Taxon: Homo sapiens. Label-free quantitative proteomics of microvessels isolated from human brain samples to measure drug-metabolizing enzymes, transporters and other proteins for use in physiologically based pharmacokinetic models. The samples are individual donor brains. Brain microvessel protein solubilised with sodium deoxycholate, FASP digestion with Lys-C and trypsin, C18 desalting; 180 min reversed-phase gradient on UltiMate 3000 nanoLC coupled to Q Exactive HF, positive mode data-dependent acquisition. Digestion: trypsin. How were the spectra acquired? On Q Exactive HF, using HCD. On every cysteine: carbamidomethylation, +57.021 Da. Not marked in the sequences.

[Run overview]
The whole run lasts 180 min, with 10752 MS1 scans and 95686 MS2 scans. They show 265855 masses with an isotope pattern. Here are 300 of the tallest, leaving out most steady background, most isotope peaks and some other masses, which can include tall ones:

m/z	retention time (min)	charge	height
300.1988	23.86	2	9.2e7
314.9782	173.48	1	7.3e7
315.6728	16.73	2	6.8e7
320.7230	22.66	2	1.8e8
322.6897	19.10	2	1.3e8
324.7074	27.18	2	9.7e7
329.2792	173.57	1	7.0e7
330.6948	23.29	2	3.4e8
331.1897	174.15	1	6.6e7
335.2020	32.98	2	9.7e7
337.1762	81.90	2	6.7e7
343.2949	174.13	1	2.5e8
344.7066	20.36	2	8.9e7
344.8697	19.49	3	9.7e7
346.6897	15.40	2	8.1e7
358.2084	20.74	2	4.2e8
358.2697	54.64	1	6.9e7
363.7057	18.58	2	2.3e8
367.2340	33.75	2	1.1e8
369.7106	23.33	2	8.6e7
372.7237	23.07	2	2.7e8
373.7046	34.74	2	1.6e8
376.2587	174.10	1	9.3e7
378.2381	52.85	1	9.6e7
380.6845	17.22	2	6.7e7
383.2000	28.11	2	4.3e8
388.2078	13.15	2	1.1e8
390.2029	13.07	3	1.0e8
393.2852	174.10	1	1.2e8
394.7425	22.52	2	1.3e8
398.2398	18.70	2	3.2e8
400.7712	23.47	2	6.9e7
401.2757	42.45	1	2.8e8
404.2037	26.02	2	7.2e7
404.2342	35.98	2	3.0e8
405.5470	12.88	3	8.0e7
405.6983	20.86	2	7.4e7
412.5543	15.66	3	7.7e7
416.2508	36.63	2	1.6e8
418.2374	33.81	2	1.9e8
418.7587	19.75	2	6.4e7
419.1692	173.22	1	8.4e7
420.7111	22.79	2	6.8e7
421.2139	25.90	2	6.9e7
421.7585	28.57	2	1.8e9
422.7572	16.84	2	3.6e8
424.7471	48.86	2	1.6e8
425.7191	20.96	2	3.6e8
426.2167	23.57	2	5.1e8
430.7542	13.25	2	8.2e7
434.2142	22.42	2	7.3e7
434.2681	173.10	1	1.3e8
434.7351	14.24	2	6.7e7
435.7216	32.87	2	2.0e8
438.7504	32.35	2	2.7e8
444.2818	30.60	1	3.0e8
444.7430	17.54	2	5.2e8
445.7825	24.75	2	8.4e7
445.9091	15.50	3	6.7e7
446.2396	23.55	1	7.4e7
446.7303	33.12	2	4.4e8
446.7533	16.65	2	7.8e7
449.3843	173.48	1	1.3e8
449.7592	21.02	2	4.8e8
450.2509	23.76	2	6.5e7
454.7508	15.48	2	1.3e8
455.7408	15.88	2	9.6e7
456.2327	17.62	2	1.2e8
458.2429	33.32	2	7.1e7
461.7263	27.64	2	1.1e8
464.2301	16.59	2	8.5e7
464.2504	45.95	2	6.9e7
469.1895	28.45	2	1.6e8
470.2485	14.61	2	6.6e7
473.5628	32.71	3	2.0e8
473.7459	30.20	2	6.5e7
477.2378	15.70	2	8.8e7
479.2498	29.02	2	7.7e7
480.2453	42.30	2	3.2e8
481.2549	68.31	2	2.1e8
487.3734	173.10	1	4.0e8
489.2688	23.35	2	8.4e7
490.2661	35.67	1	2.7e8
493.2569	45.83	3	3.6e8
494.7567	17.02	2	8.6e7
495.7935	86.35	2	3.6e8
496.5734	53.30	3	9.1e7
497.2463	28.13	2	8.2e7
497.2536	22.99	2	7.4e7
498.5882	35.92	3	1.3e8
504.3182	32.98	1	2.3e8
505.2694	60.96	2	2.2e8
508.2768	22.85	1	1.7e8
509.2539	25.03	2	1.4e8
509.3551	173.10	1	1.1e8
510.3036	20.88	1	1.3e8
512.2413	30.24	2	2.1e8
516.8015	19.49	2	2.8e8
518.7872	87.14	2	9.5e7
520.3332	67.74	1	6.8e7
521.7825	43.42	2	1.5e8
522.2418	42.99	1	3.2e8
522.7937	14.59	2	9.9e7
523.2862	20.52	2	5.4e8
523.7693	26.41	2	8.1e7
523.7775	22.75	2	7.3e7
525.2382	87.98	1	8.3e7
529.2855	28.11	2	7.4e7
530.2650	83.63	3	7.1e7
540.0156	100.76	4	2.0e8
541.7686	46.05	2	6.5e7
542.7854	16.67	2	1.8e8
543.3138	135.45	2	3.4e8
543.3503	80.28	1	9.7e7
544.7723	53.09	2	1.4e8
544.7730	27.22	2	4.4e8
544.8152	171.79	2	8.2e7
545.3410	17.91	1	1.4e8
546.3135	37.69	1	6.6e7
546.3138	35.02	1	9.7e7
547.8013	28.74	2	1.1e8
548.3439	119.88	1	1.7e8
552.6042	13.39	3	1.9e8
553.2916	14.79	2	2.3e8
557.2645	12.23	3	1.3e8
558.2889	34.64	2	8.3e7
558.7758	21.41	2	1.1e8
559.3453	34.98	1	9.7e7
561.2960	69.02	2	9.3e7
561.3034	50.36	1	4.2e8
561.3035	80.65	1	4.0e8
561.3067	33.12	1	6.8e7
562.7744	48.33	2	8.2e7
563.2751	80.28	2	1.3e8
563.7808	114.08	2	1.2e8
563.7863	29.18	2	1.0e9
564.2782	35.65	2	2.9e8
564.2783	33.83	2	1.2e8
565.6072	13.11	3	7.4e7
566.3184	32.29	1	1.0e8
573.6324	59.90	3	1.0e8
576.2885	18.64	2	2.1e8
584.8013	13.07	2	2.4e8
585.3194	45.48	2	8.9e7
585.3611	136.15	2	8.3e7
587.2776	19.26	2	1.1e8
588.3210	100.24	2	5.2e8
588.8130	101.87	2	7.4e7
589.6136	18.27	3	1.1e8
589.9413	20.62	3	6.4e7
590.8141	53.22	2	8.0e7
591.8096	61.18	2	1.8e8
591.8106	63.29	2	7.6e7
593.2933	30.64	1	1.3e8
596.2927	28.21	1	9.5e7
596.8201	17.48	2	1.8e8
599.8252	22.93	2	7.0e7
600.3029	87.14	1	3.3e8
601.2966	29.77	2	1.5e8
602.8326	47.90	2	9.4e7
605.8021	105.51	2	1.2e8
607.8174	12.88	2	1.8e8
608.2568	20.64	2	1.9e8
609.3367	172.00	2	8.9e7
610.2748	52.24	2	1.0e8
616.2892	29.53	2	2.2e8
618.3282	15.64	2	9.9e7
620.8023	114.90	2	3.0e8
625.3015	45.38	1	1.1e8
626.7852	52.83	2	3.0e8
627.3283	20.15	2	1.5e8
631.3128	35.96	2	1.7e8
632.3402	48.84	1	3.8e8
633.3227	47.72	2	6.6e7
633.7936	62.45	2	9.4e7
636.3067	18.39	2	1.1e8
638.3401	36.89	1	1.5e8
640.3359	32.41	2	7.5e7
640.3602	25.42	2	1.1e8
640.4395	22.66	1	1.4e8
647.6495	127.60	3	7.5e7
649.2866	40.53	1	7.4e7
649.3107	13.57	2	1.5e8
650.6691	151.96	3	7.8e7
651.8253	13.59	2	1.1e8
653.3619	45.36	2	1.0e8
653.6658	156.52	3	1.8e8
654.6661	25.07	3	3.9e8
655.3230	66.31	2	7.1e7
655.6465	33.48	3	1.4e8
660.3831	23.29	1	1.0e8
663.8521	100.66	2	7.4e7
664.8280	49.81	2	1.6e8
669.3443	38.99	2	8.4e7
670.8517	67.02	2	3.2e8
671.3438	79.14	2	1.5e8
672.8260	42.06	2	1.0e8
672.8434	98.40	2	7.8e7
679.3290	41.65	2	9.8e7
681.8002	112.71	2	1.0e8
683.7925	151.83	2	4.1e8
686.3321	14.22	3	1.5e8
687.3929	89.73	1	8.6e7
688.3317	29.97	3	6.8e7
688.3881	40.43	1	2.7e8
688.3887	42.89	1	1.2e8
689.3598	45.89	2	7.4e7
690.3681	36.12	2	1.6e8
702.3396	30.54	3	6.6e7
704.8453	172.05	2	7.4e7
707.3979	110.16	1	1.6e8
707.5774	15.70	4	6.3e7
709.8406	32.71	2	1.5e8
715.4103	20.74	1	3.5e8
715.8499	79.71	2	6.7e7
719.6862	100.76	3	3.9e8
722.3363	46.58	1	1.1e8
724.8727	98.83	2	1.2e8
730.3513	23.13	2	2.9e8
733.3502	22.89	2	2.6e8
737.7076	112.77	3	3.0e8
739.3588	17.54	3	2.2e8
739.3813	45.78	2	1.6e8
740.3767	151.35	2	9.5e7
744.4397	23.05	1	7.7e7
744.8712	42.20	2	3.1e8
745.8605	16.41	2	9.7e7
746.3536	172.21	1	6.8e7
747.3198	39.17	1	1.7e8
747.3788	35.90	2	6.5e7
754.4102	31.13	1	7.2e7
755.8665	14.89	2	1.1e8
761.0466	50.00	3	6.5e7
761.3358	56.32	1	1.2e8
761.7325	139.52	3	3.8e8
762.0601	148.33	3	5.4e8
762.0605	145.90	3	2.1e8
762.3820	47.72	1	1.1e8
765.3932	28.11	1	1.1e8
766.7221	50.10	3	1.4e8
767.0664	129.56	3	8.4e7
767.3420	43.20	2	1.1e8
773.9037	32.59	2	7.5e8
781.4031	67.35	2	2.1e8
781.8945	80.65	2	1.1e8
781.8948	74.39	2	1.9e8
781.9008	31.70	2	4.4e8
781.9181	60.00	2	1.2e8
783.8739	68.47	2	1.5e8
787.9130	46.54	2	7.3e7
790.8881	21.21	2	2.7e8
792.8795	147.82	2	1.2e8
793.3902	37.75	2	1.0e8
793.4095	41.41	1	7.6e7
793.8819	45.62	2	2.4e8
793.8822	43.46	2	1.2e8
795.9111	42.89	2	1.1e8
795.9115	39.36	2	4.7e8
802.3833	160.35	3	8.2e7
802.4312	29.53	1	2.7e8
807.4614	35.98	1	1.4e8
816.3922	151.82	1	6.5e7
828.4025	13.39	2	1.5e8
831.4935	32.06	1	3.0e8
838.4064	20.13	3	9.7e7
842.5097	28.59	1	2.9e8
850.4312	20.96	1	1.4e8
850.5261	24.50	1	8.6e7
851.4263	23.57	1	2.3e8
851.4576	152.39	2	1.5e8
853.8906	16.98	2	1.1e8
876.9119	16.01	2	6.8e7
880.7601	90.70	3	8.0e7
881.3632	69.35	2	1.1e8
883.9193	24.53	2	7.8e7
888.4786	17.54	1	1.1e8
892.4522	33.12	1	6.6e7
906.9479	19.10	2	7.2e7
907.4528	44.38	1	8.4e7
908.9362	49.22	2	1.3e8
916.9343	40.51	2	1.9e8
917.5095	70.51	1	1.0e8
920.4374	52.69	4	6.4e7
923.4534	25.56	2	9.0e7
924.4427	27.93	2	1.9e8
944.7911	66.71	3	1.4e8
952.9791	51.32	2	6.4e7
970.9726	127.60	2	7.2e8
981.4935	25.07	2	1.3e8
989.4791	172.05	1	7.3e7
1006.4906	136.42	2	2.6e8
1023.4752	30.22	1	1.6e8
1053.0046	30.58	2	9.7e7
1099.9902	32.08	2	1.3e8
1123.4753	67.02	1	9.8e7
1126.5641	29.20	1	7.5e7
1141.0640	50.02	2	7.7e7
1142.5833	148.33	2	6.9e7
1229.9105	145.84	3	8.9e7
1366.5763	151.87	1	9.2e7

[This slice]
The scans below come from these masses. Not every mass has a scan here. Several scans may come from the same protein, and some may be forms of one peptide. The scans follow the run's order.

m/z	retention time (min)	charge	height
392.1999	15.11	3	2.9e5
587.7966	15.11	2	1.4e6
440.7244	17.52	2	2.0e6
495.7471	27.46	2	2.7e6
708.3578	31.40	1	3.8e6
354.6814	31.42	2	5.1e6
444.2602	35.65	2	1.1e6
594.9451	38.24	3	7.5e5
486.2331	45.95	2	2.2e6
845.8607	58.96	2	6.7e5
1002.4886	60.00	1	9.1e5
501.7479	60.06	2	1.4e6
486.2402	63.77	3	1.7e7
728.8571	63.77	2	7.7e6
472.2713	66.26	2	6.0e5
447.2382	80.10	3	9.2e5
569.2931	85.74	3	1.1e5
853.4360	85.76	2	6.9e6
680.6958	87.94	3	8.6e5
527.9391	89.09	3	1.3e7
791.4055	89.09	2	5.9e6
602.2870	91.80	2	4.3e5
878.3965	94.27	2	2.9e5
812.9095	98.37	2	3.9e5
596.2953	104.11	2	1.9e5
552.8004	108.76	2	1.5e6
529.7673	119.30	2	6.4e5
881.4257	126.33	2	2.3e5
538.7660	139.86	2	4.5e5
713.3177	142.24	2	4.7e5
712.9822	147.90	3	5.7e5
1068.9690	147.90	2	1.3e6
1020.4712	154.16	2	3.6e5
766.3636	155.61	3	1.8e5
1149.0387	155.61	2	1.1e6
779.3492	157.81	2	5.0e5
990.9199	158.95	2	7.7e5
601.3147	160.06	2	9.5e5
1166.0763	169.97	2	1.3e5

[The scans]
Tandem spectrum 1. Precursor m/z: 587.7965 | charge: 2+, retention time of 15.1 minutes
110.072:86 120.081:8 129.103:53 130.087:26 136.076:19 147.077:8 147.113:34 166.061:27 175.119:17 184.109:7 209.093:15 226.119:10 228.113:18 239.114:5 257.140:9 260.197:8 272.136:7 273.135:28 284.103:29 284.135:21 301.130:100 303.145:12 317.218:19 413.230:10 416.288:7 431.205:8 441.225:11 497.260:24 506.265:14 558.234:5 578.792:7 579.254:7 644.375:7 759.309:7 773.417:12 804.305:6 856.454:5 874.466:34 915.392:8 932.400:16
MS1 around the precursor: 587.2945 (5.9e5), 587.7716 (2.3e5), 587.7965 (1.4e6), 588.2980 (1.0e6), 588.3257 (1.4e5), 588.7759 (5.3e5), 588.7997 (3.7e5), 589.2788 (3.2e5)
Peptide candidates:
1. YHTENNVGLK (0.99)
From: Tetraspanin-9 (TSPAN9, O75954)
Annotation: 147.113 -> y1, 260.197 -> y2, 317.218 -> y3, 416.288 -> y4, 644.375 -> y6, 773.417 -> y7, 874.466 -> y8, 506.265 -> y9++, 301.130 -> b2, 759.309 -> b6, 915.392 -> b8, 129.103 -> y1-H2O, 130.087 -> y1-NH3, 856.454 -> y8-H2O, 497.260 -> y9-H2O++, 273.135 -> a2, 578.792 -> precursor-H2O++, 239.114 -> HT internal, 110.072 -> imm(H), 136.076 -> imm(Y)

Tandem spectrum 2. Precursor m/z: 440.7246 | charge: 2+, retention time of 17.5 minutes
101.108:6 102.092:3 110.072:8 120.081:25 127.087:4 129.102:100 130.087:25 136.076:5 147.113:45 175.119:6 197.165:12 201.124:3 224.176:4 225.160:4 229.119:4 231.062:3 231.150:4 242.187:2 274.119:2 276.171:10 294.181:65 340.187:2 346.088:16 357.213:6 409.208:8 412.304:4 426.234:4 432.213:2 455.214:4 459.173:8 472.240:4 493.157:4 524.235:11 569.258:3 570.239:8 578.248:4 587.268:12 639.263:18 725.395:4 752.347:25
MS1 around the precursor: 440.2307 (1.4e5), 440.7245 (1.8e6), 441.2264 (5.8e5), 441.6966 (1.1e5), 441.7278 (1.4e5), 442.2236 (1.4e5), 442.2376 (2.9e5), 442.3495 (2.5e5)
Peptide candidates:
1. KLDDDFK (0.99)
From: Endophilin-A1 (SH3GL2, Q99962) (or a close relative)
Annotation: 147.113 -> y1, 294.181 -> y2, 409.208 -> y3, 524.235 -> y4, 639.263 -> y5, 752.347 -> y6, 242.187 -> b2, 357.213 -> b3, 472.240 -> b4, 587.268 -> b5, 129.102 -> y1-H2O, 130.087 -> y1-NH3, 276.171 -> y2-H2O, 224.176 -> b2-H2O, 225.160 -> b2-NH3, 340.187 -> b3-NH3, 455.214 -> b4-NH3, 569.258 -> b5-H2O, 570.239 -> b5-NH3, 101.108 -> a1, 432.213 -> precursor-NH3++, 201.124 -> LD-CO internal, 229.119 -> LD internal, 231.062 -> DD internal, 346.088 -> DDD internal, 459.173 -> LDDD internal, 493.157 -> DDDF internal, 120.081 -> imm(F)

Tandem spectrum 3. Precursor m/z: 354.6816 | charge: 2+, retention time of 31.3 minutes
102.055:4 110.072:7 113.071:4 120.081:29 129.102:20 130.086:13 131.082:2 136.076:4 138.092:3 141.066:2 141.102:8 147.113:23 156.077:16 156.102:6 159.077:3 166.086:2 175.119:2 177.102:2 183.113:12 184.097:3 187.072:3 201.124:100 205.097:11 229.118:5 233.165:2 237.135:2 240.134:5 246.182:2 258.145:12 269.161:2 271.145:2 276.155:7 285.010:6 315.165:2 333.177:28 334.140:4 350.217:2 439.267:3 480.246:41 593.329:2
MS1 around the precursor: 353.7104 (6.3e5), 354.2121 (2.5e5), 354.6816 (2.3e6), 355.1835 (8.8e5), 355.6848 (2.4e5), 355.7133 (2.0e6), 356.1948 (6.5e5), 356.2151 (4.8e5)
Peptide candidates:
1. LDFGSGL (0.85)
From: Transient receptor potential cation channel subfamily V member 2 (TRPV2, Q9Y5S1)
Annotation: 276.155 -> y3, 333.177 -> y4, 480.246 -> y5, 229.118 -> b2, 258.145 -> y3-H2O, 315.165 -> y4-H2O, 201.124 -> a2, 177.102 -> FG-CO internal, 205.097 -> FG internal, 120.081 -> imm(F)

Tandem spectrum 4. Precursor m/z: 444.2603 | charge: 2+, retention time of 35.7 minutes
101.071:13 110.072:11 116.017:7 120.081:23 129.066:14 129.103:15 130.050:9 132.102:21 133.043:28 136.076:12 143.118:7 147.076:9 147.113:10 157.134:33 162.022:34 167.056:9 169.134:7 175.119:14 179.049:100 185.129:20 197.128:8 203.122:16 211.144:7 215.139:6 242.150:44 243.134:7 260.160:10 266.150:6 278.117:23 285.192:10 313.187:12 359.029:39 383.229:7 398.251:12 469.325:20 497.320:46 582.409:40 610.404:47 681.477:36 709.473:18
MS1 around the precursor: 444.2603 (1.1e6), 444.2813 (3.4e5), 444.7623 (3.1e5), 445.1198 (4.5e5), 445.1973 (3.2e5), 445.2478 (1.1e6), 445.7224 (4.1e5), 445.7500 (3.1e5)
Peptide candidates:
1. RLQVIVC (0.95)
From: ATP-dependent RNA helicase DDX1 (DDX1, Q92499)
Annotation: 179.049 -> y1, 278.117 -> y2, 398.251 -> b3, 497.320 -> b4, 610.404 -> b5, 709.473 -> b6, 469.325 -> a4, 582.409 -> a5, 681.477 -> a6, 101.071 -> imm(Q), 133.043 -> imm(C(cam))

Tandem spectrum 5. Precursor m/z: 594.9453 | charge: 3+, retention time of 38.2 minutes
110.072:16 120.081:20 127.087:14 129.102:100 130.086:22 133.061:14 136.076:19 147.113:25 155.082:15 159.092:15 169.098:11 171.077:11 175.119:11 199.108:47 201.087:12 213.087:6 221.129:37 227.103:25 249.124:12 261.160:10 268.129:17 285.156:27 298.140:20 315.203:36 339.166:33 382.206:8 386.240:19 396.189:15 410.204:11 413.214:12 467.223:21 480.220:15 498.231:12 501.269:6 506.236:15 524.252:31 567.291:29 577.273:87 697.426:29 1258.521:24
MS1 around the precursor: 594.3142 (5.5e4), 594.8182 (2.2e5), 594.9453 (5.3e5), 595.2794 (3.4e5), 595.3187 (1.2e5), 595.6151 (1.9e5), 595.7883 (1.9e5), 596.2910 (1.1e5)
Peptide candidates:
1. PEAVKPDDWDEDAPAK (0.99)
From: Calnexin (CANX, P27824)
Annotation: 147.113 -> y1, 315.203 -> y3, 386.240 -> y4, 501.269 -> y5, 1258.521 -> y11, 227.103 -> b2, 298.140 -> b3, 129.102 -> y1-H2O, 130.086 -> y1-NH3, 199.108 -> a2, 159.092 -> imm(W)

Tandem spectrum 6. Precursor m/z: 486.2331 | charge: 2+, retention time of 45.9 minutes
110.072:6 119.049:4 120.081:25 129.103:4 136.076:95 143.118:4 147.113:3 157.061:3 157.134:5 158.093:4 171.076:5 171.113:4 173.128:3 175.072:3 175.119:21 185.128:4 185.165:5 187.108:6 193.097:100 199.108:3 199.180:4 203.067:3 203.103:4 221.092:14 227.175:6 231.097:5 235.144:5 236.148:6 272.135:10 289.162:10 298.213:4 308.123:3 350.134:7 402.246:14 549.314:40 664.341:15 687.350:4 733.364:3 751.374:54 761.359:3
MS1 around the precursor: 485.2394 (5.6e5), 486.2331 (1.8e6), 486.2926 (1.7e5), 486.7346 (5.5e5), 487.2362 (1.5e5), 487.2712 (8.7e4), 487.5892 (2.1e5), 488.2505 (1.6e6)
Peptide candidates:
1. GYSDFINR (0.99)
From: ATP-dependent RNA helicase DDX1 (DDX1, Q92499)
Annotation: 175.119 -> y1, 289.162 -> y2, 402.246 -> y3, 549.314 -> y4, 664.341 -> y5, 751.374 -> y6, 221.092 -> b2, 308.123 -> b3, 158.093 -> y1-NH3, 272.135 -> y2-NH3, 733.364 -> y6-H2O, 193.097 -> a2, 175.072 -> SD-CO internal, 203.067 -> SD internal, 350.134 -> SDF internal, 120.081 -> imm(F), 136.076 -> imm(Y)

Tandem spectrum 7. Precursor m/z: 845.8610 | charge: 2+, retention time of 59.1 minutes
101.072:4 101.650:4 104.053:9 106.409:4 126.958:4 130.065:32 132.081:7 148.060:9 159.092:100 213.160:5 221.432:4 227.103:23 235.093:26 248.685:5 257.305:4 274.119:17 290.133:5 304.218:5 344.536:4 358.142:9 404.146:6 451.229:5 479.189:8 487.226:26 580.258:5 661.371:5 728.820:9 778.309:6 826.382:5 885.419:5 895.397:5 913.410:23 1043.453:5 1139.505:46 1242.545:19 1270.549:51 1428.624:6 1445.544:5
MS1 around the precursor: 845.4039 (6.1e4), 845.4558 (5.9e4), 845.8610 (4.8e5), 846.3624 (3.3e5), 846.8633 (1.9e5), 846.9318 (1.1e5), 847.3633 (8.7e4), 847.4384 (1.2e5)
Peptide candidates:
1. DNTRPGANSPEMWSE (0.99)
From: ATP-dependent RNA helicase DDX1 (DDX1, Q92499)
Annotation: 148.060 -> y1, 235.093 -> y2, 778.309 -> y6, 487.226 -> b4, 826.382 -> b8, 913.410 -> b9, 1139.505 -> b11, 1270.549 -> b12, 728.820 -> b13++, 895.397 -> b9-H2O, 885.419 -> a9, 227.103 -> PE internal, 274.119 -> WS internal, 358.142 -> PEM internal, 104.053 -> imm(M), 159.092 -> imm(W)

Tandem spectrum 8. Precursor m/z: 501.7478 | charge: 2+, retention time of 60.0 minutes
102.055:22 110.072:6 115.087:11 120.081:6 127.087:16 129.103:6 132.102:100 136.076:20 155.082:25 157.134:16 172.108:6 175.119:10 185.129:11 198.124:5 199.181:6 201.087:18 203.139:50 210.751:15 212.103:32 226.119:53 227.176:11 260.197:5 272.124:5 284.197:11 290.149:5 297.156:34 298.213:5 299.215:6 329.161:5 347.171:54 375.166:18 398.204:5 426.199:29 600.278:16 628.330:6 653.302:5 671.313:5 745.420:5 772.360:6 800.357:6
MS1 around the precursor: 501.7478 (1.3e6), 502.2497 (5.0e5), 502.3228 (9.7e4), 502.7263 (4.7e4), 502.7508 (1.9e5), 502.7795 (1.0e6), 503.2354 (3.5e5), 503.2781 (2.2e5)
Peptide candidates:
1. GPGYPQAEAL (0.99)
From: Endophilin-A1 (SH3GL2, Q99962)
Annotation: 132.102 -> y1, 203.139 -> y2, 628.330 -> y6, 155.082 -> b2, 212.103 -> b3, 375.166 -> b4, 600.278 -> b6, 671.313 -> b7, 800.357 -> b8, 185.129 -> y2-H2O, 653.302 -> b7-H2O, 127.087 -> a2, 347.171 -> a4, 772.360 -> a8, 198.124 -> PQ-CO internal, 201.087 -> AE internal, 226.119 -> PQ internal, 272.124 -> AEA internal, 297.156 -> PQA internal, 426.199 -> PQAE internal, 102.055 -> imm(E), 136.076 -> imm(Y)

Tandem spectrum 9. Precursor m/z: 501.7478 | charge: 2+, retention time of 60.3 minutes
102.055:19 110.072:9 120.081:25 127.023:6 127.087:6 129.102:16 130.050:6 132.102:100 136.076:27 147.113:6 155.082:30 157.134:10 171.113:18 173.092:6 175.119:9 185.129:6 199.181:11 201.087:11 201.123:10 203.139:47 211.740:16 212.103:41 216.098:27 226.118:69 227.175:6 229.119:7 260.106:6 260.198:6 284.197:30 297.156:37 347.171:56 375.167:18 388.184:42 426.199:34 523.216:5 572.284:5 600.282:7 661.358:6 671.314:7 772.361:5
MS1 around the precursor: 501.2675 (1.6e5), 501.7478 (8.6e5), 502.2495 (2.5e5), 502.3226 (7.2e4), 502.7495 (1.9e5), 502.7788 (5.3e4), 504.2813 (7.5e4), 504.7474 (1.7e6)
Same precursor as scan 8 and at about the same time. The peaks in common include that scan's b2, b3, b4, b6, b7, y1 and y2.
Peptide candidates:
1. GPGYPQAEAL (0.99)
From: Endophilin-A1 (SH3GL2, Q99962)
Annotation: 132.102 -> y1, 203.139 -> y2, 155.082 -> b2, 212.103 -> b3, 375.167 -> b4, 600.282 -> b6, 671.314 -> b7, 185.129 -> y2-H2O, 127.087 -> a2, 347.171 -> a4, 572.284 -> a6, 297.156 -> PQA internal, 426.199 -> PQAE internal, 102.055 -> imm(E), 136.076 -> imm(Y)

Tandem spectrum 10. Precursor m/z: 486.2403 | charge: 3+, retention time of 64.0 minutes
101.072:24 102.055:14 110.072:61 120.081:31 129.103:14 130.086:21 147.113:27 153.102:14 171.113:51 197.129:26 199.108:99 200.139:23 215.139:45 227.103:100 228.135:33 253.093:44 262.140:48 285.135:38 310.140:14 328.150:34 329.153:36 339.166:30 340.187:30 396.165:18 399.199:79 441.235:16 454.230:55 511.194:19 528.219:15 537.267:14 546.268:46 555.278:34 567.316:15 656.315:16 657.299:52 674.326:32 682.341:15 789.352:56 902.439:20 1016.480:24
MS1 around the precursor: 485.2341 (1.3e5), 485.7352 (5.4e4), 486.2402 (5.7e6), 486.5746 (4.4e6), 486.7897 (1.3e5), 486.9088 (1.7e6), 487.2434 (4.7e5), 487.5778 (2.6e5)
Peptide candidates:
1. TPELNLDQFHDK (0.99)
From: Calnexin (CANX, P27824)
Annotation: 147.113 -> y1, 262.140 -> y2, 399.199 -> y3, 546.268 -> y4, 674.326 -> y5, 789.352 -> y6, 902.439 -> y7, 1016.480 -> y8, 199.108 -> b2, 328.150 -> b3, 441.235 -> b4, 555.278 -> b5, 129.103 -> y1-H2O, 130.086 -> y1-NH3, 656.315 -> y5-H2O, 657.299 -> y5-NH3, 329.153 -> y5-NH3++, 310.140 -> b3-H2O, 537.267 -> b5-H2O, 171.113 -> a2, 200.139 -> LN-CO internal, 227.103 -> PE internal, 228.135 -> LN internal, 253.093 -> HD internal, 285.135 -> FH internal, 340.187 -> PEL internal, 454.230 -> PELN internal, 528.219 -> DQFH internal, 567.316 -> PELNL internal, 682.341 -> PELNLD internal, 101.072 -> imm(Q), 102.055 -> imm(E), 110.072 -> imm(H), 120.081 -> imm(F)

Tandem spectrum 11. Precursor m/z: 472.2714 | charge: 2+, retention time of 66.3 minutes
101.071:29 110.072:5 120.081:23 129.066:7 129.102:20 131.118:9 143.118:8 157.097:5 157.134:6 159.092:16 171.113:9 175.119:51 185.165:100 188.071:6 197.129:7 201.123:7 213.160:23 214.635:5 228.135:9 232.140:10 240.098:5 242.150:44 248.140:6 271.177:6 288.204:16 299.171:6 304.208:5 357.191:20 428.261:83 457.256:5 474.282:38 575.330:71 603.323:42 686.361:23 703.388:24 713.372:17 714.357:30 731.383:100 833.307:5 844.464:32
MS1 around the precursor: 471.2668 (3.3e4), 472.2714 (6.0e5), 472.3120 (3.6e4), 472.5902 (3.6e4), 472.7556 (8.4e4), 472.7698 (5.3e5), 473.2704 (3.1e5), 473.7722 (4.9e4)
Peptide candidates:
1. VLQEWLR (0.99)
From: KN motif and ankyrin repeat domain-containing protein 2 (KANK2, Q63ZY3)
Annotation: 175.119 -> y1, 288.204 -> y2, 474.282 -> y3, 603.323 -> y4, 731.383 -> y5, 844.464 -> y6, 213.160 -> b2, 271.177 -> y2-NH3, 457.256 -> y3-NH3, 713.372 -> y5-H2O, 714.357 -> y5-NH3, 357.191 -> y5-H2O++, 185.165 -> a2, 242.150 -> LQ internal, 101.071 -> imm(Q), 159.092 -> imm(W)

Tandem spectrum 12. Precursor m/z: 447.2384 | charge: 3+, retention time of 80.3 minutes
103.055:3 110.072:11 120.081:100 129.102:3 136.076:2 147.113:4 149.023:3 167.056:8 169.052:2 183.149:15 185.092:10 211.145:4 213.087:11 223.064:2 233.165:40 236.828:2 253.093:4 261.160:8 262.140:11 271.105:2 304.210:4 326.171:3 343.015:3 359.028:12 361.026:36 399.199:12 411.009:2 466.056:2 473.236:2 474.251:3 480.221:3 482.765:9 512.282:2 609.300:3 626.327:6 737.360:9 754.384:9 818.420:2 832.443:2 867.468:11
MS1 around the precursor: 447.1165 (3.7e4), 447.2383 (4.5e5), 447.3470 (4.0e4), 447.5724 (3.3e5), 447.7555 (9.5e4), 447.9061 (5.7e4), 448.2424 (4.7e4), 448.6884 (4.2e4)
Peptide candidates:
1. FIDPLQNLHDK (0.99)
From: Endophilin-A1 (SH3GL2, Q99962)
Annotation: 147.113 -> y1, 262.140 -> y2, 399.199 -> y3, 512.282 -> y4, 626.327 -> y5, 754.384 -> y6, 867.468 -> y7, 482.765 -> y8++, 261.160 -> b2, 473.236 -> b4, 129.102 -> y1-H2O, 609.300 -> y5-NH3, 737.360 -> y6-NH3, 474.251 -> y8-NH3++, 233.165 -> a2, 183.149 -> PL-CO internal, 185.092 -> DP-CO internal, 211.145 -> PL internal, 213.087 -> DP internal, 253.093 -> HD internal, 326.171 -> IDP internal, 480.221 -> NLHD internal, 110.072 -> imm(H), 120.081 -> imm(F)

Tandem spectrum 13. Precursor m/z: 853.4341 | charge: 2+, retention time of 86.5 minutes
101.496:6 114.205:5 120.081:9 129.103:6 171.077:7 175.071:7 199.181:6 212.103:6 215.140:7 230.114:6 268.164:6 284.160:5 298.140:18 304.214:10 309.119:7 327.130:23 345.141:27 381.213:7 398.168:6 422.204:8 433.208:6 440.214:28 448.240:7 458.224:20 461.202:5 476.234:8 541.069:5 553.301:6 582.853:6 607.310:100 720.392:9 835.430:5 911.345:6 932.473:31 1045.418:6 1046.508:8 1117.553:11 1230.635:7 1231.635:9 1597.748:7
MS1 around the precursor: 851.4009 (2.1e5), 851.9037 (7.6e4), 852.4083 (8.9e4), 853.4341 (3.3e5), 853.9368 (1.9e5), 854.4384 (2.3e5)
Peptide candidates:
1. SSSTIIANPDIPEAYK (0.99)
From: Replication protein A 70 kDa DNA-binding subunit (RPA1, P27694)
Annotation: 381.213 -> y3, 607.310 -> y5, 720.392 -> y6, 932.473 -> y8, 1046.508 -> y9, 1117.553 -> y10, 1230.635 -> y11, 175.071 -> b2, 476.234 -> b5, 129.103 -> y1-H2O, 345.141 -> b4-H2O, 458.224 -> b5-H2O, 448.240 -> a5, 212.103 -> NP internal, 215.140 -> TI internal, 298.140 -> PEA internal, 327.130 -> NPD internal, 398.168 -> ANPD internal, 440.214 -> NPDI internal, 461.202 -> PEAY internal, 1231.635 -> y11 iso1

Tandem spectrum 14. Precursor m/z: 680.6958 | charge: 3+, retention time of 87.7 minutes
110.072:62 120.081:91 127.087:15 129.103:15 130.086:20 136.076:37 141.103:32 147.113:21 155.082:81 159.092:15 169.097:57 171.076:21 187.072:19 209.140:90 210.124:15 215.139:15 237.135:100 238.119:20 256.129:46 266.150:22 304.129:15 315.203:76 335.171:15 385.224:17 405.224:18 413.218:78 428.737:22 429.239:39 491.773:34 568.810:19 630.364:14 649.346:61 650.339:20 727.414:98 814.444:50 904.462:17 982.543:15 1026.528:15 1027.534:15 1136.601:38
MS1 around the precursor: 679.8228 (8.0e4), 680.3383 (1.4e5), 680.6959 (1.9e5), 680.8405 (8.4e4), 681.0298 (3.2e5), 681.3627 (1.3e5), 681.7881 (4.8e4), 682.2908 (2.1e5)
Peptide candidates:
1. HVPAPFPGTPGPASPPAFPAK (0.99)
From: KN motif and ankyrin repeat domain-containing protein 2 (KANK2, Q63ZY3)
Annotation: 147.113 -> y1, 315.203 -> y3, 630.364 -> y6, 727.414 -> y7, 814.444 -> y8, 982.543 -> y10, 491.773 -> y10++, 1136.601 -> y12, 568.810 -> y12++, 237.135 -> b2, 405.224 -> b4, 649.346 -> b6, 904.462 -> b9, 129.103 -> y1-H2O, 130.086 -> y1-NH3, 209.140 -> a2, 127.087 -> PG-CO internal, 141.103 -> PA-CO internal, 155.082 -> PG internal, 169.097 -> PA internal, 238.119 -> PGT-H2O internal, 256.129 -> PGT internal, 266.150 -> PAP internal, 413.218 -> PAPF internal, 110.072 -> imm(H), 120.081 -> imm(F)

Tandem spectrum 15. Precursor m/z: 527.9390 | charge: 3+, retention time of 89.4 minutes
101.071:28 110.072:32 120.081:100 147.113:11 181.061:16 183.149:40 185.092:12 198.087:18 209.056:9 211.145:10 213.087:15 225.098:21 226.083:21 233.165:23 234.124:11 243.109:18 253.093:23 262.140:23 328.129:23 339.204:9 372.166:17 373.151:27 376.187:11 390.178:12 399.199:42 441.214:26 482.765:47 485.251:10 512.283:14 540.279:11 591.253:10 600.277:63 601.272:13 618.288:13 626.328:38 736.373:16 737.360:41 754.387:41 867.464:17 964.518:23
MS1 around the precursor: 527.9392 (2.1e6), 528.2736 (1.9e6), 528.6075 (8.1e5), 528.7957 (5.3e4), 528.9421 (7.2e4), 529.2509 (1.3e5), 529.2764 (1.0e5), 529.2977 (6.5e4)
Compared with scan 12, this peptide measures about 242.10 Da heavier. Recurring here: scan 12's y1, y2, y3, y4, y5, y6, y7 and y8++.
Peptide candidates:
1. QNFIDPLQNLHDK (0.99)
From: Endophilin-A1 (SH3GL2, Q99962)
Annotation: 147.113 -> y1, 262.140 -> y2, 399.199 -> y3, 512.283 -> y4, 626.328 -> y5, 754.387 -> y6, 867.464 -> y7, 964.518 -> y8, 482.765 -> y8++, 540.279 -> y9++, 243.109 -> b2, 390.178 -> b3, 618.288 -> b5, 736.373 -> y6-H2O, 737.360 -> y6-NH3, 225.098 -> b2-H2O, 226.083 -> b2-NH3, 372.166 -> b3-H2O, 373.151 -> b3-NH3, 485.251 -> b4-H2O, 600.277 -> b5-H2O, 101.071 -> a1, 183.149 -> PL-CO internal, 185.092 -> DP-CO internal, 211.145 -> PL internal, 213.087 -> DP internal, 253.093 -> HD internal, 339.204 -> PLQ internal, 376.187 -> FID internal, 110.072 -> imm(H), 120.081 -> imm(F)

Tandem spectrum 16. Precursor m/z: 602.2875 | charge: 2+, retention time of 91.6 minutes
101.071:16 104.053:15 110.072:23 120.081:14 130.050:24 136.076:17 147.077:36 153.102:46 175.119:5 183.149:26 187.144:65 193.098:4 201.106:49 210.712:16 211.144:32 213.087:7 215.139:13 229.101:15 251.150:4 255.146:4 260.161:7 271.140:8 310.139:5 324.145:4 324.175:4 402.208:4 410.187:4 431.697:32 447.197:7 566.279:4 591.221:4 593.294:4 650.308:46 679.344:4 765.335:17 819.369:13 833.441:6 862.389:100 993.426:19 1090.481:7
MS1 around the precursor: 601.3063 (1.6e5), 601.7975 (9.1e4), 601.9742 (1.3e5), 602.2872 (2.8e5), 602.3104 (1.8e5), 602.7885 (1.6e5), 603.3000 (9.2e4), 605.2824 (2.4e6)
Peptide candidates:
1. IPMPDFCAPR (0.99)
From: Paladin (PALD1, Q9ULE6)
Annotation: 175.119 -> y1, 650.308 -> y5, 765.335 -> y6, 862.389 -> y7, 431.697 -> y7++, 993.426 -> y8, 1090.481 -> y9, 211.144 -> b2, 255.146 -> y2-NH3, 324.175 -> b3-H2O, 183.149 -> a2, 201.106 -> PM-CO internal, 213.087 -> PD internal, 229.101 -> PM internal, 591.221 -> PDFCA internal, 104.053 -> imm(M), 120.081 -> imm(F)

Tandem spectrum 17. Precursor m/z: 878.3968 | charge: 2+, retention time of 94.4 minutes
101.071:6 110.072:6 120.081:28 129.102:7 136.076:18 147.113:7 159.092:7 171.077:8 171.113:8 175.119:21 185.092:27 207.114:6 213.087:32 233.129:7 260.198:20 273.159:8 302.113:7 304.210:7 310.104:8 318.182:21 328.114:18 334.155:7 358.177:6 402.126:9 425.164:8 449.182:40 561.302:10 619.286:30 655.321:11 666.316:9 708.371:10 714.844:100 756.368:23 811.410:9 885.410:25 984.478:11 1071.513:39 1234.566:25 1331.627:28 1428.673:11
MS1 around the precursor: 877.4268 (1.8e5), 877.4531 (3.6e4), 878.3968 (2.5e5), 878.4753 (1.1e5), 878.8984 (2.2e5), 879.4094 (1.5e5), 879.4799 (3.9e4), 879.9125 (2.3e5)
Peptide candidates:
1. DPDPPYSVETPYGYR (0.99)
From: KN motif and ankyrin repeat domain-containing protein 2 (KANK2, Q63ZY3)
Annotation: 175.119 -> y1, 655.321 -> y5, 756.368 -> y6, 885.410 -> y7, 984.478 -> y8, 1071.513 -> y9, 1234.566 -> y10, 1331.627 -> y11, 666.316 -> y11++, 1428.673 -> y12, 714.844 -> y12++, 213.087 -> b2, 328.114 -> b3, 425.164 -> b4, 310.104 -> b3-H2O, 185.092 -> a2, 358.177 -> PPY internal, 136.076 -> imm(Y)

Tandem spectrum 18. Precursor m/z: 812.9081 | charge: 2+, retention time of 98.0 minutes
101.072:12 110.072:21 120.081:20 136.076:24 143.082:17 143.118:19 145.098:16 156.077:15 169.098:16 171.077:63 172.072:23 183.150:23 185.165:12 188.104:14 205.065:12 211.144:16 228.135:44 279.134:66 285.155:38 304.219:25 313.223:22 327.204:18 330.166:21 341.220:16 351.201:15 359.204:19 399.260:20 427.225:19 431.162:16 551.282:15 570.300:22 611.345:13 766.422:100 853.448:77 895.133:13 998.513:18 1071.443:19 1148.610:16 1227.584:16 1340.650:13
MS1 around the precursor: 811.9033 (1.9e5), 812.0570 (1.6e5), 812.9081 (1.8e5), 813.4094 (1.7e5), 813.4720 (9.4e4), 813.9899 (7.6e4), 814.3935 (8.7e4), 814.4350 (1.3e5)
Peptide candidates:
1. GNLLNDMTPPVNPSR (0.85)
From: Calnexin (CANX, P27824)
Annotation: 359.204 -> y3, 766.422 -> y7, 998.513 -> y9, 1227.584 -> y11, 1340.650 -> y12, 172.072 -> b2, 285.155 -> b3, 341.220 -> NLL internal

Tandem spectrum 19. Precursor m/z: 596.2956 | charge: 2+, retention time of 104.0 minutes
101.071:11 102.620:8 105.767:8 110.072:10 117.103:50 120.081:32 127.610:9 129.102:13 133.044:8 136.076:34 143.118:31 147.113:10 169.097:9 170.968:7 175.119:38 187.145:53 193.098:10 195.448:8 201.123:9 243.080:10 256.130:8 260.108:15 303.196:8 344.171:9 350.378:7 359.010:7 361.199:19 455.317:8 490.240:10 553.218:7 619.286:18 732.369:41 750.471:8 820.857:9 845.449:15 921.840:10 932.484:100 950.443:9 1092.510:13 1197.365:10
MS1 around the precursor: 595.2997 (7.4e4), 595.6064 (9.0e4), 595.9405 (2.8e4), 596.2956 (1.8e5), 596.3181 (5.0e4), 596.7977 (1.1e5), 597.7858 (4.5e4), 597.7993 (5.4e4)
Peptide candidates:
1. VCSLLEEWR (0.99)
From: Nesprin-1 (SYNE1, Q8NF91)
Annotation: 175.119 -> y1, 361.199 -> y2, 490.240 -> y3, 619.286 -> y4, 732.369 -> y5, 845.449 -> y6, 932.484 -> y7, 1092.510 -> y8, 260.108 -> b2, 344.171 -> y2-NH3, 133.044 -> imm(C(cam))

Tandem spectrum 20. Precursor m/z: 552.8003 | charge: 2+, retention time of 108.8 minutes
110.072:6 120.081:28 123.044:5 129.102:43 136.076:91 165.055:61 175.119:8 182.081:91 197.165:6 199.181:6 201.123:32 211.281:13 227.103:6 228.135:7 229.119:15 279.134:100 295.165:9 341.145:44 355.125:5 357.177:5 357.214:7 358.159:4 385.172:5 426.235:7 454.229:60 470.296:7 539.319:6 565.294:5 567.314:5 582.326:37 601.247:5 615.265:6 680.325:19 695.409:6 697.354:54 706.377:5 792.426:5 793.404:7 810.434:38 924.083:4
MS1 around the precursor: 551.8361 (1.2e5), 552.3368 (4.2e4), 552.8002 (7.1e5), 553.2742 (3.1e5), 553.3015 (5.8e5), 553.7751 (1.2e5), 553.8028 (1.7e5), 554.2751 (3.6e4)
Peptide candidates:
1. DLKPENLLY (0.50)
2. DLKPENILY (0.50)
Mass alone cannot separate the I and L versions.
From: Ribosomal protein S6 kinase alpha-4 (RPS6KA4, O75676) (or a close relative)
Annotation, assuming the first: 182.081 -> y1, 295.165 -> y2, 229.119 -> b2, 357.214 -> b3, 697.354 -> b6, 810.434 -> b7, 565.294 -> b5-H2O, 680.325 -> b6-NH3, 792.426 -> b7-H2O, 793.404 -> b7-NH3, 201.123 -> a2, 227.103 -> PE internal, 228.135 -> NL internal, 341.145 -> PEN internal, 357.177 -> ENL internal, 454.229 -> PENL internal, 567.314 -> PENLL internal, 136.076 -> imm(Y)

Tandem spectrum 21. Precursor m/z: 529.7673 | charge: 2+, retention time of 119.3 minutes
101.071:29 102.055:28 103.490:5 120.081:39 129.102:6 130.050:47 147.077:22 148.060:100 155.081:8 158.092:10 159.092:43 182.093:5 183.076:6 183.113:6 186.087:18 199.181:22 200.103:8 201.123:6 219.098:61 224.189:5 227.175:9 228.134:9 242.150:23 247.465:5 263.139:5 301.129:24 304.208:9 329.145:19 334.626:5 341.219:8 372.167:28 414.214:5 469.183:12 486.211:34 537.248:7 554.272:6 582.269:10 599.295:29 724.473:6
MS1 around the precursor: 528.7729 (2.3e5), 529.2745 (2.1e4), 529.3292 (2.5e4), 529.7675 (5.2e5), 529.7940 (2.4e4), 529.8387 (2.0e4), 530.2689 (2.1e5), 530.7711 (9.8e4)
Peptide candidates:
1. NAWNIIQAE (0.99)
From: Tetraspanin-9 (TSPAN9, O75954)
Annotation: 148.060 -> y1, 219.098 -> y2, 186.087 -> b2, 372.167 -> b3, 486.211 -> b4, 599.295 -> b5, 130.050 -> y1-H2O, 329.145 -> y3-H2O, 469.183 -> b4-NH3, 582.269 -> b5-NH3, 158.092 -> a2, 199.181 -> II-CO internal, 200.103 -> QA internal, 227.175 -> II internal, 228.134 -> NI internal, 242.150 -> IQ internal, 301.129 -> WN internal, 341.219 -> NII internal, 414.214 -> WNI internal, 101.071 -> imm(Q), 102.055 -> imm(E), 159.092 -> imm(W)

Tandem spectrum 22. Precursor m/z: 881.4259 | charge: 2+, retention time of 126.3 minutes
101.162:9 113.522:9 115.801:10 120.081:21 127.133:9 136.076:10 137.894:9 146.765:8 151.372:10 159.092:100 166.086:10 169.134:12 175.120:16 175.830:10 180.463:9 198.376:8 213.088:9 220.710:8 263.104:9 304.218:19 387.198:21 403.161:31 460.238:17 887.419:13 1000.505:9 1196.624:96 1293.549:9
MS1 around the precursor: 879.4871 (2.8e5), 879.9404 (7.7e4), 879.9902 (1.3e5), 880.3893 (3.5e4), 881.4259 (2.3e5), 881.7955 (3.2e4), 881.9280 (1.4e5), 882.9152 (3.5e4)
Peptide candidates:
1. TDWYPVLGENTVPDR (0.90)
From: Tetraspanin-9 (TSPAN9, O75954)
Annotation: 175.120 -> y1, 387.198 -> y3, 887.419 -> y8, 1000.505 -> y9, 1196.624 -> y11, 403.161 -> b3, 213.088 -> PD internal, 136.076 -> imm(Y), 159.092 -> imm(W)

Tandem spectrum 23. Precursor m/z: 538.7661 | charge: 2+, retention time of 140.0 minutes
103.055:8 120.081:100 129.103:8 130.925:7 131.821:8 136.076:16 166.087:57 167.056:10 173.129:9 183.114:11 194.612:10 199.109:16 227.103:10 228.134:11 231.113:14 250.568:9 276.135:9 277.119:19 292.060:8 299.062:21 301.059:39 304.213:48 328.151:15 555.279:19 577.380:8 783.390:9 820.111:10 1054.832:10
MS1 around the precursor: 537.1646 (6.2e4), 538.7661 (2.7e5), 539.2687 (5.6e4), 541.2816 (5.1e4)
Compared with scan 10, the neutral mass is about 380.18 Da lighter. Recurring here: scan 10's b2, b3 and b5. Shifted by that mass: scan 10's y4 to 166.087 (y1 here).
Peptide candidates:
1. TPELNLDQF (0.99)
From: Calnexin (CANX, P27824)
Annotation: 166.087 -> y1, 199.109 -> b2, 328.151 -> b3, 555.279 -> b5, 783.390 -> b7, 276.135 -> y2-H2O, 277.119 -> y2-NH3, 227.103 -> PE internal, 228.134 -> LN internal, 120.081 -> imm(F)

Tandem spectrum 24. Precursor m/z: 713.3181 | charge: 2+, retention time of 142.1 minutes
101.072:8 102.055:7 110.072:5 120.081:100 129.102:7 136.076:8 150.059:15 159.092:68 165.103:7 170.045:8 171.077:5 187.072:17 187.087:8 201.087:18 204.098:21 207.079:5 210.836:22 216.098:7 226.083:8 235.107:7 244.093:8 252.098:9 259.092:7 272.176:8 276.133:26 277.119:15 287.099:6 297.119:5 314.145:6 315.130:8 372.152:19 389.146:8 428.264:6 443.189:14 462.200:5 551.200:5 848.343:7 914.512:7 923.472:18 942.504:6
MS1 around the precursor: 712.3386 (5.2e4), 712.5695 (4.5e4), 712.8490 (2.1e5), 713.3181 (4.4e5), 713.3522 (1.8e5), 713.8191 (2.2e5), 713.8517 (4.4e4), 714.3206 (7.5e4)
Peptide candidates:
1. NEQAFEEVFQNA (0.90)
From: Replication protein A 70 kDa DNA-binding subunit (RPA1, P27694)
Annotation: 204.098 -> y2, 244.093 -> b2, 372.152 -> b3, 443.189 -> b4, 848.343 -> b7, 187.072 -> y2-NH3, 314.145 -> y3-H2O, 315.130 -> y3-NH3, 462.200 -> y4-NH3, 226.083 -> b2-H2O, 216.098 -> a2, 101.072 -> imm(Q), 102.055 -> imm(E), 120.081 -> imm(F)

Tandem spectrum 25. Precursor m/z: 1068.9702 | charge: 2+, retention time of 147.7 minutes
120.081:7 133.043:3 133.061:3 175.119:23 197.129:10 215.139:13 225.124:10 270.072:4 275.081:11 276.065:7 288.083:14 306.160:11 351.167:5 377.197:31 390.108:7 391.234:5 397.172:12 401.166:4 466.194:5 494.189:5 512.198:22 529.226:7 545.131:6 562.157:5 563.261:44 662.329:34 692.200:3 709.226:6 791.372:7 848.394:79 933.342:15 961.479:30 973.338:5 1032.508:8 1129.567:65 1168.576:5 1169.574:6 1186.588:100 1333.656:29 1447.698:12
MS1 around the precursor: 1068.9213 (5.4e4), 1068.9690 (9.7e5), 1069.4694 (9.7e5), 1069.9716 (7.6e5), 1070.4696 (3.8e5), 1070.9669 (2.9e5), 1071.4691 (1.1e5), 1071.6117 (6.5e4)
Peptide candidates:
1. ELGDDCNFGPALGEVGEAMR (0.99)
From: Endophilin-A1 (SH3GL2, Q99962)
Annotation: 175.119 -> y1, 306.160 -> y2, 377.197 -> y3, 563.261 -> y5, 662.329 -> y6, 791.372 -> y7, 848.394 -> y8, 961.479 -> y9, 1032.508 -> y10, 1129.567 -> y11, 1186.588 -> y12, 1333.656 -> y13, 1447.698 -> y14, 1168.576 -> y12-H2O, 225.124 -> b2-H2O, 397.172 -> b4-H2O, 512.198 -> b5-H2O, 933.342 -> b8-H2O, 215.139 -> a2, 275.081 -> CN internal, 276.065 -> DC internal, 288.083 -> GDD internal, 390.108 -> DCN internal, 401.166 -> LGDD internal, 120.081 -> imm(F), 133.043 -> imm(C(cam)), 1169.574 -> y12-H2O iso1

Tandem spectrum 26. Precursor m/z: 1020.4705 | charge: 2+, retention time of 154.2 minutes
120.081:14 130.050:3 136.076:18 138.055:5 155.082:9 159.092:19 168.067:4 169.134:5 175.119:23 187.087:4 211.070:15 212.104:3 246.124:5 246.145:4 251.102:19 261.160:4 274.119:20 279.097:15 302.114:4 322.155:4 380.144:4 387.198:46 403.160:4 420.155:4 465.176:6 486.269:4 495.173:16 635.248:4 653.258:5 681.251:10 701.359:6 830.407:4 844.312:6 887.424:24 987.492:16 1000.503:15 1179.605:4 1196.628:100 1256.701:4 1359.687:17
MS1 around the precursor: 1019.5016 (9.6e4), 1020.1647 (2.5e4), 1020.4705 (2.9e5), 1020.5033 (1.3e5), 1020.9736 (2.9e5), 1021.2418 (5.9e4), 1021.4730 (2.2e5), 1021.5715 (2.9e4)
Compared with scan 22, the neutral mass is about 278.09 Da heavier. Recurring here: scan 22's y1, y3, y8, y9 and y11. Shifted by that mass: that scan's b3 to 681.251 (b5 here).
Peptide candidates:
1. DYTDWYPVLGENTVPDR (0.99)
From: Tetraspanin-9 (TSPAN9, O75954)
Annotation: 175.119 -> y1, 387.198 -> y3, 486.269 -> y4, 701.359 -> y6, 830.407 -> y7, 887.424 -> y8, 1000.503 -> y9, 1196.628 -> y11, 1359.687 -> y12, 279.097 -> b2, 380.144 -> b3, 495.173 -> b4, 681.251 -> b5, 844.312 -> b6, 1179.605 -> y11-NH3, 251.102 -> a2, 653.258 -> a5, 274.119 -> DW-CO internal, 302.114 -> DW internal, 403.160 -> TDW internal, 465.176 -> DWY internal, 136.076 -> imm(Y), 159.092 -> imm(W)

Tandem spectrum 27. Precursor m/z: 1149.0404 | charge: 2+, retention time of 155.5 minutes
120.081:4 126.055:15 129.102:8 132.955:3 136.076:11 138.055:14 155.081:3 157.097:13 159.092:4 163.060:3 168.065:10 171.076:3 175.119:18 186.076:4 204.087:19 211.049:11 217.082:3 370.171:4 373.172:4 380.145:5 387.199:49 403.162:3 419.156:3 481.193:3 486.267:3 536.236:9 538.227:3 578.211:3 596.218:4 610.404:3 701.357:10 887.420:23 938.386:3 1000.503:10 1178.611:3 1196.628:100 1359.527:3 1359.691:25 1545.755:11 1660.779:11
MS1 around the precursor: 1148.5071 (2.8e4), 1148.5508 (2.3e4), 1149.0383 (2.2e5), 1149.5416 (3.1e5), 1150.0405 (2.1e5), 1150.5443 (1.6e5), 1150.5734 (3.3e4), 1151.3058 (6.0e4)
Compared with scan 26, the neutral mass is about 257.14 Da heavier. The peaks in common include scan 26's y1, y3, y4, y6, y8, y9, y11 and y12. Shifted by that mass: that scan's b2 to 536.236 (b5 here), b5 to 938.386 (b8 here).
Peptide candidates:
1. GVTDYTDWYPVLGENTVPDR (0.99)
From: Tetraspanin-9 (TSPAN9, O75954)
Annotation: 175.119 -> y1, 387.199 -> y3, 486.267 -> y4, 701.357 -> y6, 887.420 -> y8, 1000.503 -> y9, 1196.628 -> y11, 1359.691 -> y12, 1545.755 -> y13, 157.097 -> b2, 373.172 -> b4, 536.236 -> b5, 938.386 -> b8, 370.171 -> y3-NH3, 1178.611 -> y11-H2O, 129.102 -> a2, 217.082 -> TD internal, 380.145 -> TDY internal, 403.162 -> TDW internal, 481.193 -> TDYT internal, 136.076 -> imm(Y), 159.092 -> imm(W)

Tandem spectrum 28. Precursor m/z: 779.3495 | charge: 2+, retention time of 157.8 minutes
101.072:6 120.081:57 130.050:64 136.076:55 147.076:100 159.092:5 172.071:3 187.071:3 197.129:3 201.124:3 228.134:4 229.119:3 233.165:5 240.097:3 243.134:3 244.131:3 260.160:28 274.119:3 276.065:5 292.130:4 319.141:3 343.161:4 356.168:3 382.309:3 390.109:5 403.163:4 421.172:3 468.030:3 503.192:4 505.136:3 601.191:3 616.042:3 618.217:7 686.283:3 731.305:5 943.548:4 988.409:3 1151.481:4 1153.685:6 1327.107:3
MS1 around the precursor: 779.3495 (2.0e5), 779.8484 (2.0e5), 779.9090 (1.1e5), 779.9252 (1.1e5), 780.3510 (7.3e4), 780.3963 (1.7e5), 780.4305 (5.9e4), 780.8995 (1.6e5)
Peptide candidates:
1. IDCDNLEQYFIQ (0.98)
From: ATP-dependent RNA helicase DDX1 (DDX1, Q92499)
Annotation: 147.076 -> y1, 260.160 -> y2, 229.119 -> b2, 618.217 -> b5, 731.305 -> b6, 988.409 -> b8, 1151.481 -> b9, 130.050 -> y1-NH3, 243.134 -> y2-NH3, 601.191 -> b5-NH3, 201.124 -> a2, 228.134 -> NL internal, 276.065 -> DC internal, 292.130 -> QY internal, 343.161 -> DNL internal, 390.109 -> CDN internal, 403.163 -> EQY-H2O internal, 421.172 -> EQY internal, 503.192 -> CDNL internal, 505.136 -> DCDN internal, 101.072 -> imm(Q), 120.081 -> imm(F), 136.076 -> imm(Y)

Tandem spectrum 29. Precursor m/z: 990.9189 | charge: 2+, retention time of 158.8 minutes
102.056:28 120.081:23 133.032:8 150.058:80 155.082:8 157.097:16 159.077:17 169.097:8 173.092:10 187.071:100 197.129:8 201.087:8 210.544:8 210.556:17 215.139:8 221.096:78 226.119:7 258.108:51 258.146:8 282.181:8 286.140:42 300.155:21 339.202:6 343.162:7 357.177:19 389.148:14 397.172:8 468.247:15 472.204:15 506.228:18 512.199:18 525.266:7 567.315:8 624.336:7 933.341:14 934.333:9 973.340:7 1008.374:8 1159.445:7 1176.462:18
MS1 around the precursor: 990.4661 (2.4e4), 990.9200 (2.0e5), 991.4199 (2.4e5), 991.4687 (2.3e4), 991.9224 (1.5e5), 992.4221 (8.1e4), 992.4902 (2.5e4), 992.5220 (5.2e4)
Against scan 25, the neutral mass is about 156.10 Da lighter. Moved by the same mass: scan 25's y2 to 150.058 (y1 here), y3 to 221.096 (y2 here), y6 to 506.228 (y5 here).
Peptide candidates:
1. ELGDDCNFGPALGEVGEAM (0.90)
From: Endophilin-A1 (SH3GL2, Q99962)
Annotation: 150.058 -> y1, 221.096 -> y2, 506.228 -> y5, 300.155 -> b3, 1008.374 -> b9, 1176.462 -> b11, 389.148 -> y4-H2O, 397.172 -> b4-H2O, 512.199 -> b5-H2O, 933.341 -> b8-H2O, 934.333 -> b8-NH3, 1159.445 -> b11-NH3, 102.056 -> a1, 215.139 -> a2, 155.082 -> GP internal, 157.097 -> VG internal, 159.077 -> GE-CO internal, 169.097 -> PA internal, 173.092 -> EA-CO internal, 187.071 -> GE internal, 201.087 -> EA internal, 226.119 -> GPA internal, 258.108 -> GEA internal, 282.181 -> PAL internal, 286.140 -> LGD internal, 339.202 -> GPAL internal, 343.162 -> GEVG internal, 357.177 -> VGEA internal, 468.247 -> PALGE internal, 567.315 -> PALGEV internal, 120.081 -> imm(F)

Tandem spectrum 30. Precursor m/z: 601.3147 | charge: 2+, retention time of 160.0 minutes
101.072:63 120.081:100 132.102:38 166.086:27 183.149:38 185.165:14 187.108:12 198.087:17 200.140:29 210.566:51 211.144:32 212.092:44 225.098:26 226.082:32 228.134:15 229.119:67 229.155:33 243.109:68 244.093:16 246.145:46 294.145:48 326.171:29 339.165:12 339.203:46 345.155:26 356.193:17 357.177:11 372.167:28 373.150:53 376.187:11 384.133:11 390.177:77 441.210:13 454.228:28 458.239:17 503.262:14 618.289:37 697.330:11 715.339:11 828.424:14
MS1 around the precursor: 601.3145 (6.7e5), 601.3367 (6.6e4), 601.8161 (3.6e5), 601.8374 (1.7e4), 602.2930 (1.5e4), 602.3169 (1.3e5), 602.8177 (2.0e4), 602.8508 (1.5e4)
Relative to scan 15, this peptide measures about 380.18 Da lighter. Shared peaks include scan 15's b2, b3 and b5. Shifted by that mass: that scan's y4 to 132.102 (y1 here), y5 to 246.145 (y2 here).
Peptide candidates:
1. QNFIDPLQNL (0.99)
From: Endophilin-A1 (SH3GL2, Q99962) (or a close relative)
Annotation: 132.102 -> y1, 246.145 -> y2, 243.109 -> b2, 390.177 -> b3, 503.262 -> b4, 618.289 -> b5, 715.339 -> b6, 828.424 -> b7, 228.134 -> y2-H2O, 229.119 -> y2-NH3, 356.193 -> y3-H2O, 357.177 -> y3-NH3, 225.098 -> b2-H2O, 226.082 -> b2-NH3, 372.167 -> b3-H2O, 373.150 -> b3-NH3, 697.330 -> b6-H2O, 101.072 -> a1, 183.149 -> PL-CO internal, 211.144 -> PL internal, 326.171 -> IDP internal, 339.203 -> PLQ internal, 376.187 -> FID internal, 454.228 -> DPLQ internal, 120.081 -> imm(F)

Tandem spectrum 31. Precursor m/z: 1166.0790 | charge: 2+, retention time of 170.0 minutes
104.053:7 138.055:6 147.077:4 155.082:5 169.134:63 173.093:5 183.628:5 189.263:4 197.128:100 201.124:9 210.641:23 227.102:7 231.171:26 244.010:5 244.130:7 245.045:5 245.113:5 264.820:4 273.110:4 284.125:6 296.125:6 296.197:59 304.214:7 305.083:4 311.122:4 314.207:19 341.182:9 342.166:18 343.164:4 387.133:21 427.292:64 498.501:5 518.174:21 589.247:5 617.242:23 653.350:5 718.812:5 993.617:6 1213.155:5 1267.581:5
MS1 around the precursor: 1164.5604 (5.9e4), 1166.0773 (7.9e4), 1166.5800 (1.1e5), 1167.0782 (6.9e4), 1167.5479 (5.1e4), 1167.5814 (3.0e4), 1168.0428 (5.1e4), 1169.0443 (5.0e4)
Peptide candidates:
1. SILIDESTQATEPECMVPVVL (0.60)
From: Regulator of nonsense transcripts 1 (UPF1, Q92900), if the peptide is right
Annotation: 231.171 -> y2, 201.124 -> b2, 314.207 -> b3, 427.292 -> b4, 296.197 -> b3-H2O, 653.350 -> b6-H2O, 387.133 -> PEC internal, 518.174 -> PECM internal, 617.242 -> PECMV internal, 104.053 -> imm(M)

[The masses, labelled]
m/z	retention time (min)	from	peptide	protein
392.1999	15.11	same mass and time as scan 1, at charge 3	YHTENNVGLK	TSPAN9
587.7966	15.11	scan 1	YHTENNVGLK	TSPAN9
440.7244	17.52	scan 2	KLDDDFK	SH3GL2 (or a close relative)
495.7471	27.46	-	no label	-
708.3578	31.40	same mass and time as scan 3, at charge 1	LDFGSGL	TRPV2
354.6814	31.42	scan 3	LDFGSGL	TRPV2
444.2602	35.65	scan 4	RLQVIVC	DDX1
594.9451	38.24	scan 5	PEAVKPDDWDEDAPAK	CANX
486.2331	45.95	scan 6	GYSDFINR	DDX1
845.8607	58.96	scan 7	DNTRPGANSPEMWSE	DDX1
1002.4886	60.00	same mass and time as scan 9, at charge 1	GPGYPQAEAL	SH3GL2
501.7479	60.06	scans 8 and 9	GPGYPQAEAL	SH3GL2
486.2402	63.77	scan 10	TPELNLDQFHDK	CANX
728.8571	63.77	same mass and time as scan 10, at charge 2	TPELNLDQFHDK	CANX
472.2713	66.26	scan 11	VLQEWLR	KANK2
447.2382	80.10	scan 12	FIDPLQNLHDK	SH3GL2
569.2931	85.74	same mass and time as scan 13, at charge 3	SSSTIIANPDIPEAYK	RPA1
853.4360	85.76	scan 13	SSSTIIANPDIPEAYK	RPA1
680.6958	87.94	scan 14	HVPAPFPGTPGPASPPAFPAK	KANK2
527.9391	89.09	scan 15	QNFIDPLQNLHDK	SH3GL2
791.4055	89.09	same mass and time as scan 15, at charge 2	QNFIDPLQNLHDK	SH3GL2
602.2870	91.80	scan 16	IPMPDFCAPR	PALD1
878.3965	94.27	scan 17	DPDPPYSVETPYGYR	KANK2
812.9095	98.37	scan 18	GNLLNDMTPPVNPSR	CANX
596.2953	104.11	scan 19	VCSLLEEWR	SYNE1
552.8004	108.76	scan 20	DLKPENLLY (I or L uncertain)	RPS6KA4 (or a close relative)
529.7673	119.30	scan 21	NAWNIIQAE	TSPAN9
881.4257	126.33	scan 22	TDWYPVLGENTVPDR	TSPAN9
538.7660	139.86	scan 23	TPELNLDQF	CANX
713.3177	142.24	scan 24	NEQAFEEVFQNA	RPA1
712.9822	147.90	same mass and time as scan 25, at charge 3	ELGDDCNFGPALGEVGEAMR	SH3GL2
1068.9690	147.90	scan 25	ELGDDCNFGPALGEVGEAMR	SH3GL2
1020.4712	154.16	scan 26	DYTDWYPVLGENTVPDR	TSPAN9
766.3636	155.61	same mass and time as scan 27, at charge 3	GVTDYTDWYPVLGENTVPDR	TSPAN9
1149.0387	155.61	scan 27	GVTDYTDWYPVLGENTVPDR	TSPAN9
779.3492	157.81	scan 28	IDCDNLEQYFIQ	DDX1
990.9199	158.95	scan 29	ELGDDCNFGPALGEVGEAM	SH3GL2
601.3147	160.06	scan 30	QNFIDPLQNL	SH3GL2 (or a close relative)
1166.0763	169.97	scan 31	SILIDESTQATEPECMVPVVL (uncertain)	UPF1, if the peptide is right

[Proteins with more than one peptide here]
- Scans 1, 21, 22, 26 and 27: 5 peptides of Tetraspanin-9 (TSPAN9, O75954). These scans cover residues 126-144 and 149-168 of its 239 residues.
- Scans 2, 8, 9, 12, 15, 25, 29 and 30: 7 peptides of Endophilin-A1 (SH3GL2, Q99962). These scans cover residues 28-34, 83-92, 103-122 and 137-149 of its 352 residues. 2 of the peptides could also come from a close relative.
- Scans 4, 6, 7 and 28: 4 peptides of ATP-dependent RNA helicase DDX1 (DDX1, Q92499). These scans cover residues 379-386, 400-406, 473-487 and 517-528 of its 740 residues.
- Scans 5, 10, 18 and 23: 4 peptides of Calnexin (CANX, P27824). These scans cover residues 171-182, 260-274 and 296-311 of its 592 residues.
- Scans 11, 14 and 17: 3 peptides of KN motif and ankyrin repeat domain-containing protein 2 (KANK2, Q63ZY3). These scans cover residues 6-41 and 623-629 of its 851 residues.
- Scans 13 and 24: 2 peptides of Replication protein A 70 kDa DNA-binding subunit (RPA1, P27694). These scans cover residues 395-410 and 554-565 of its 616 residues.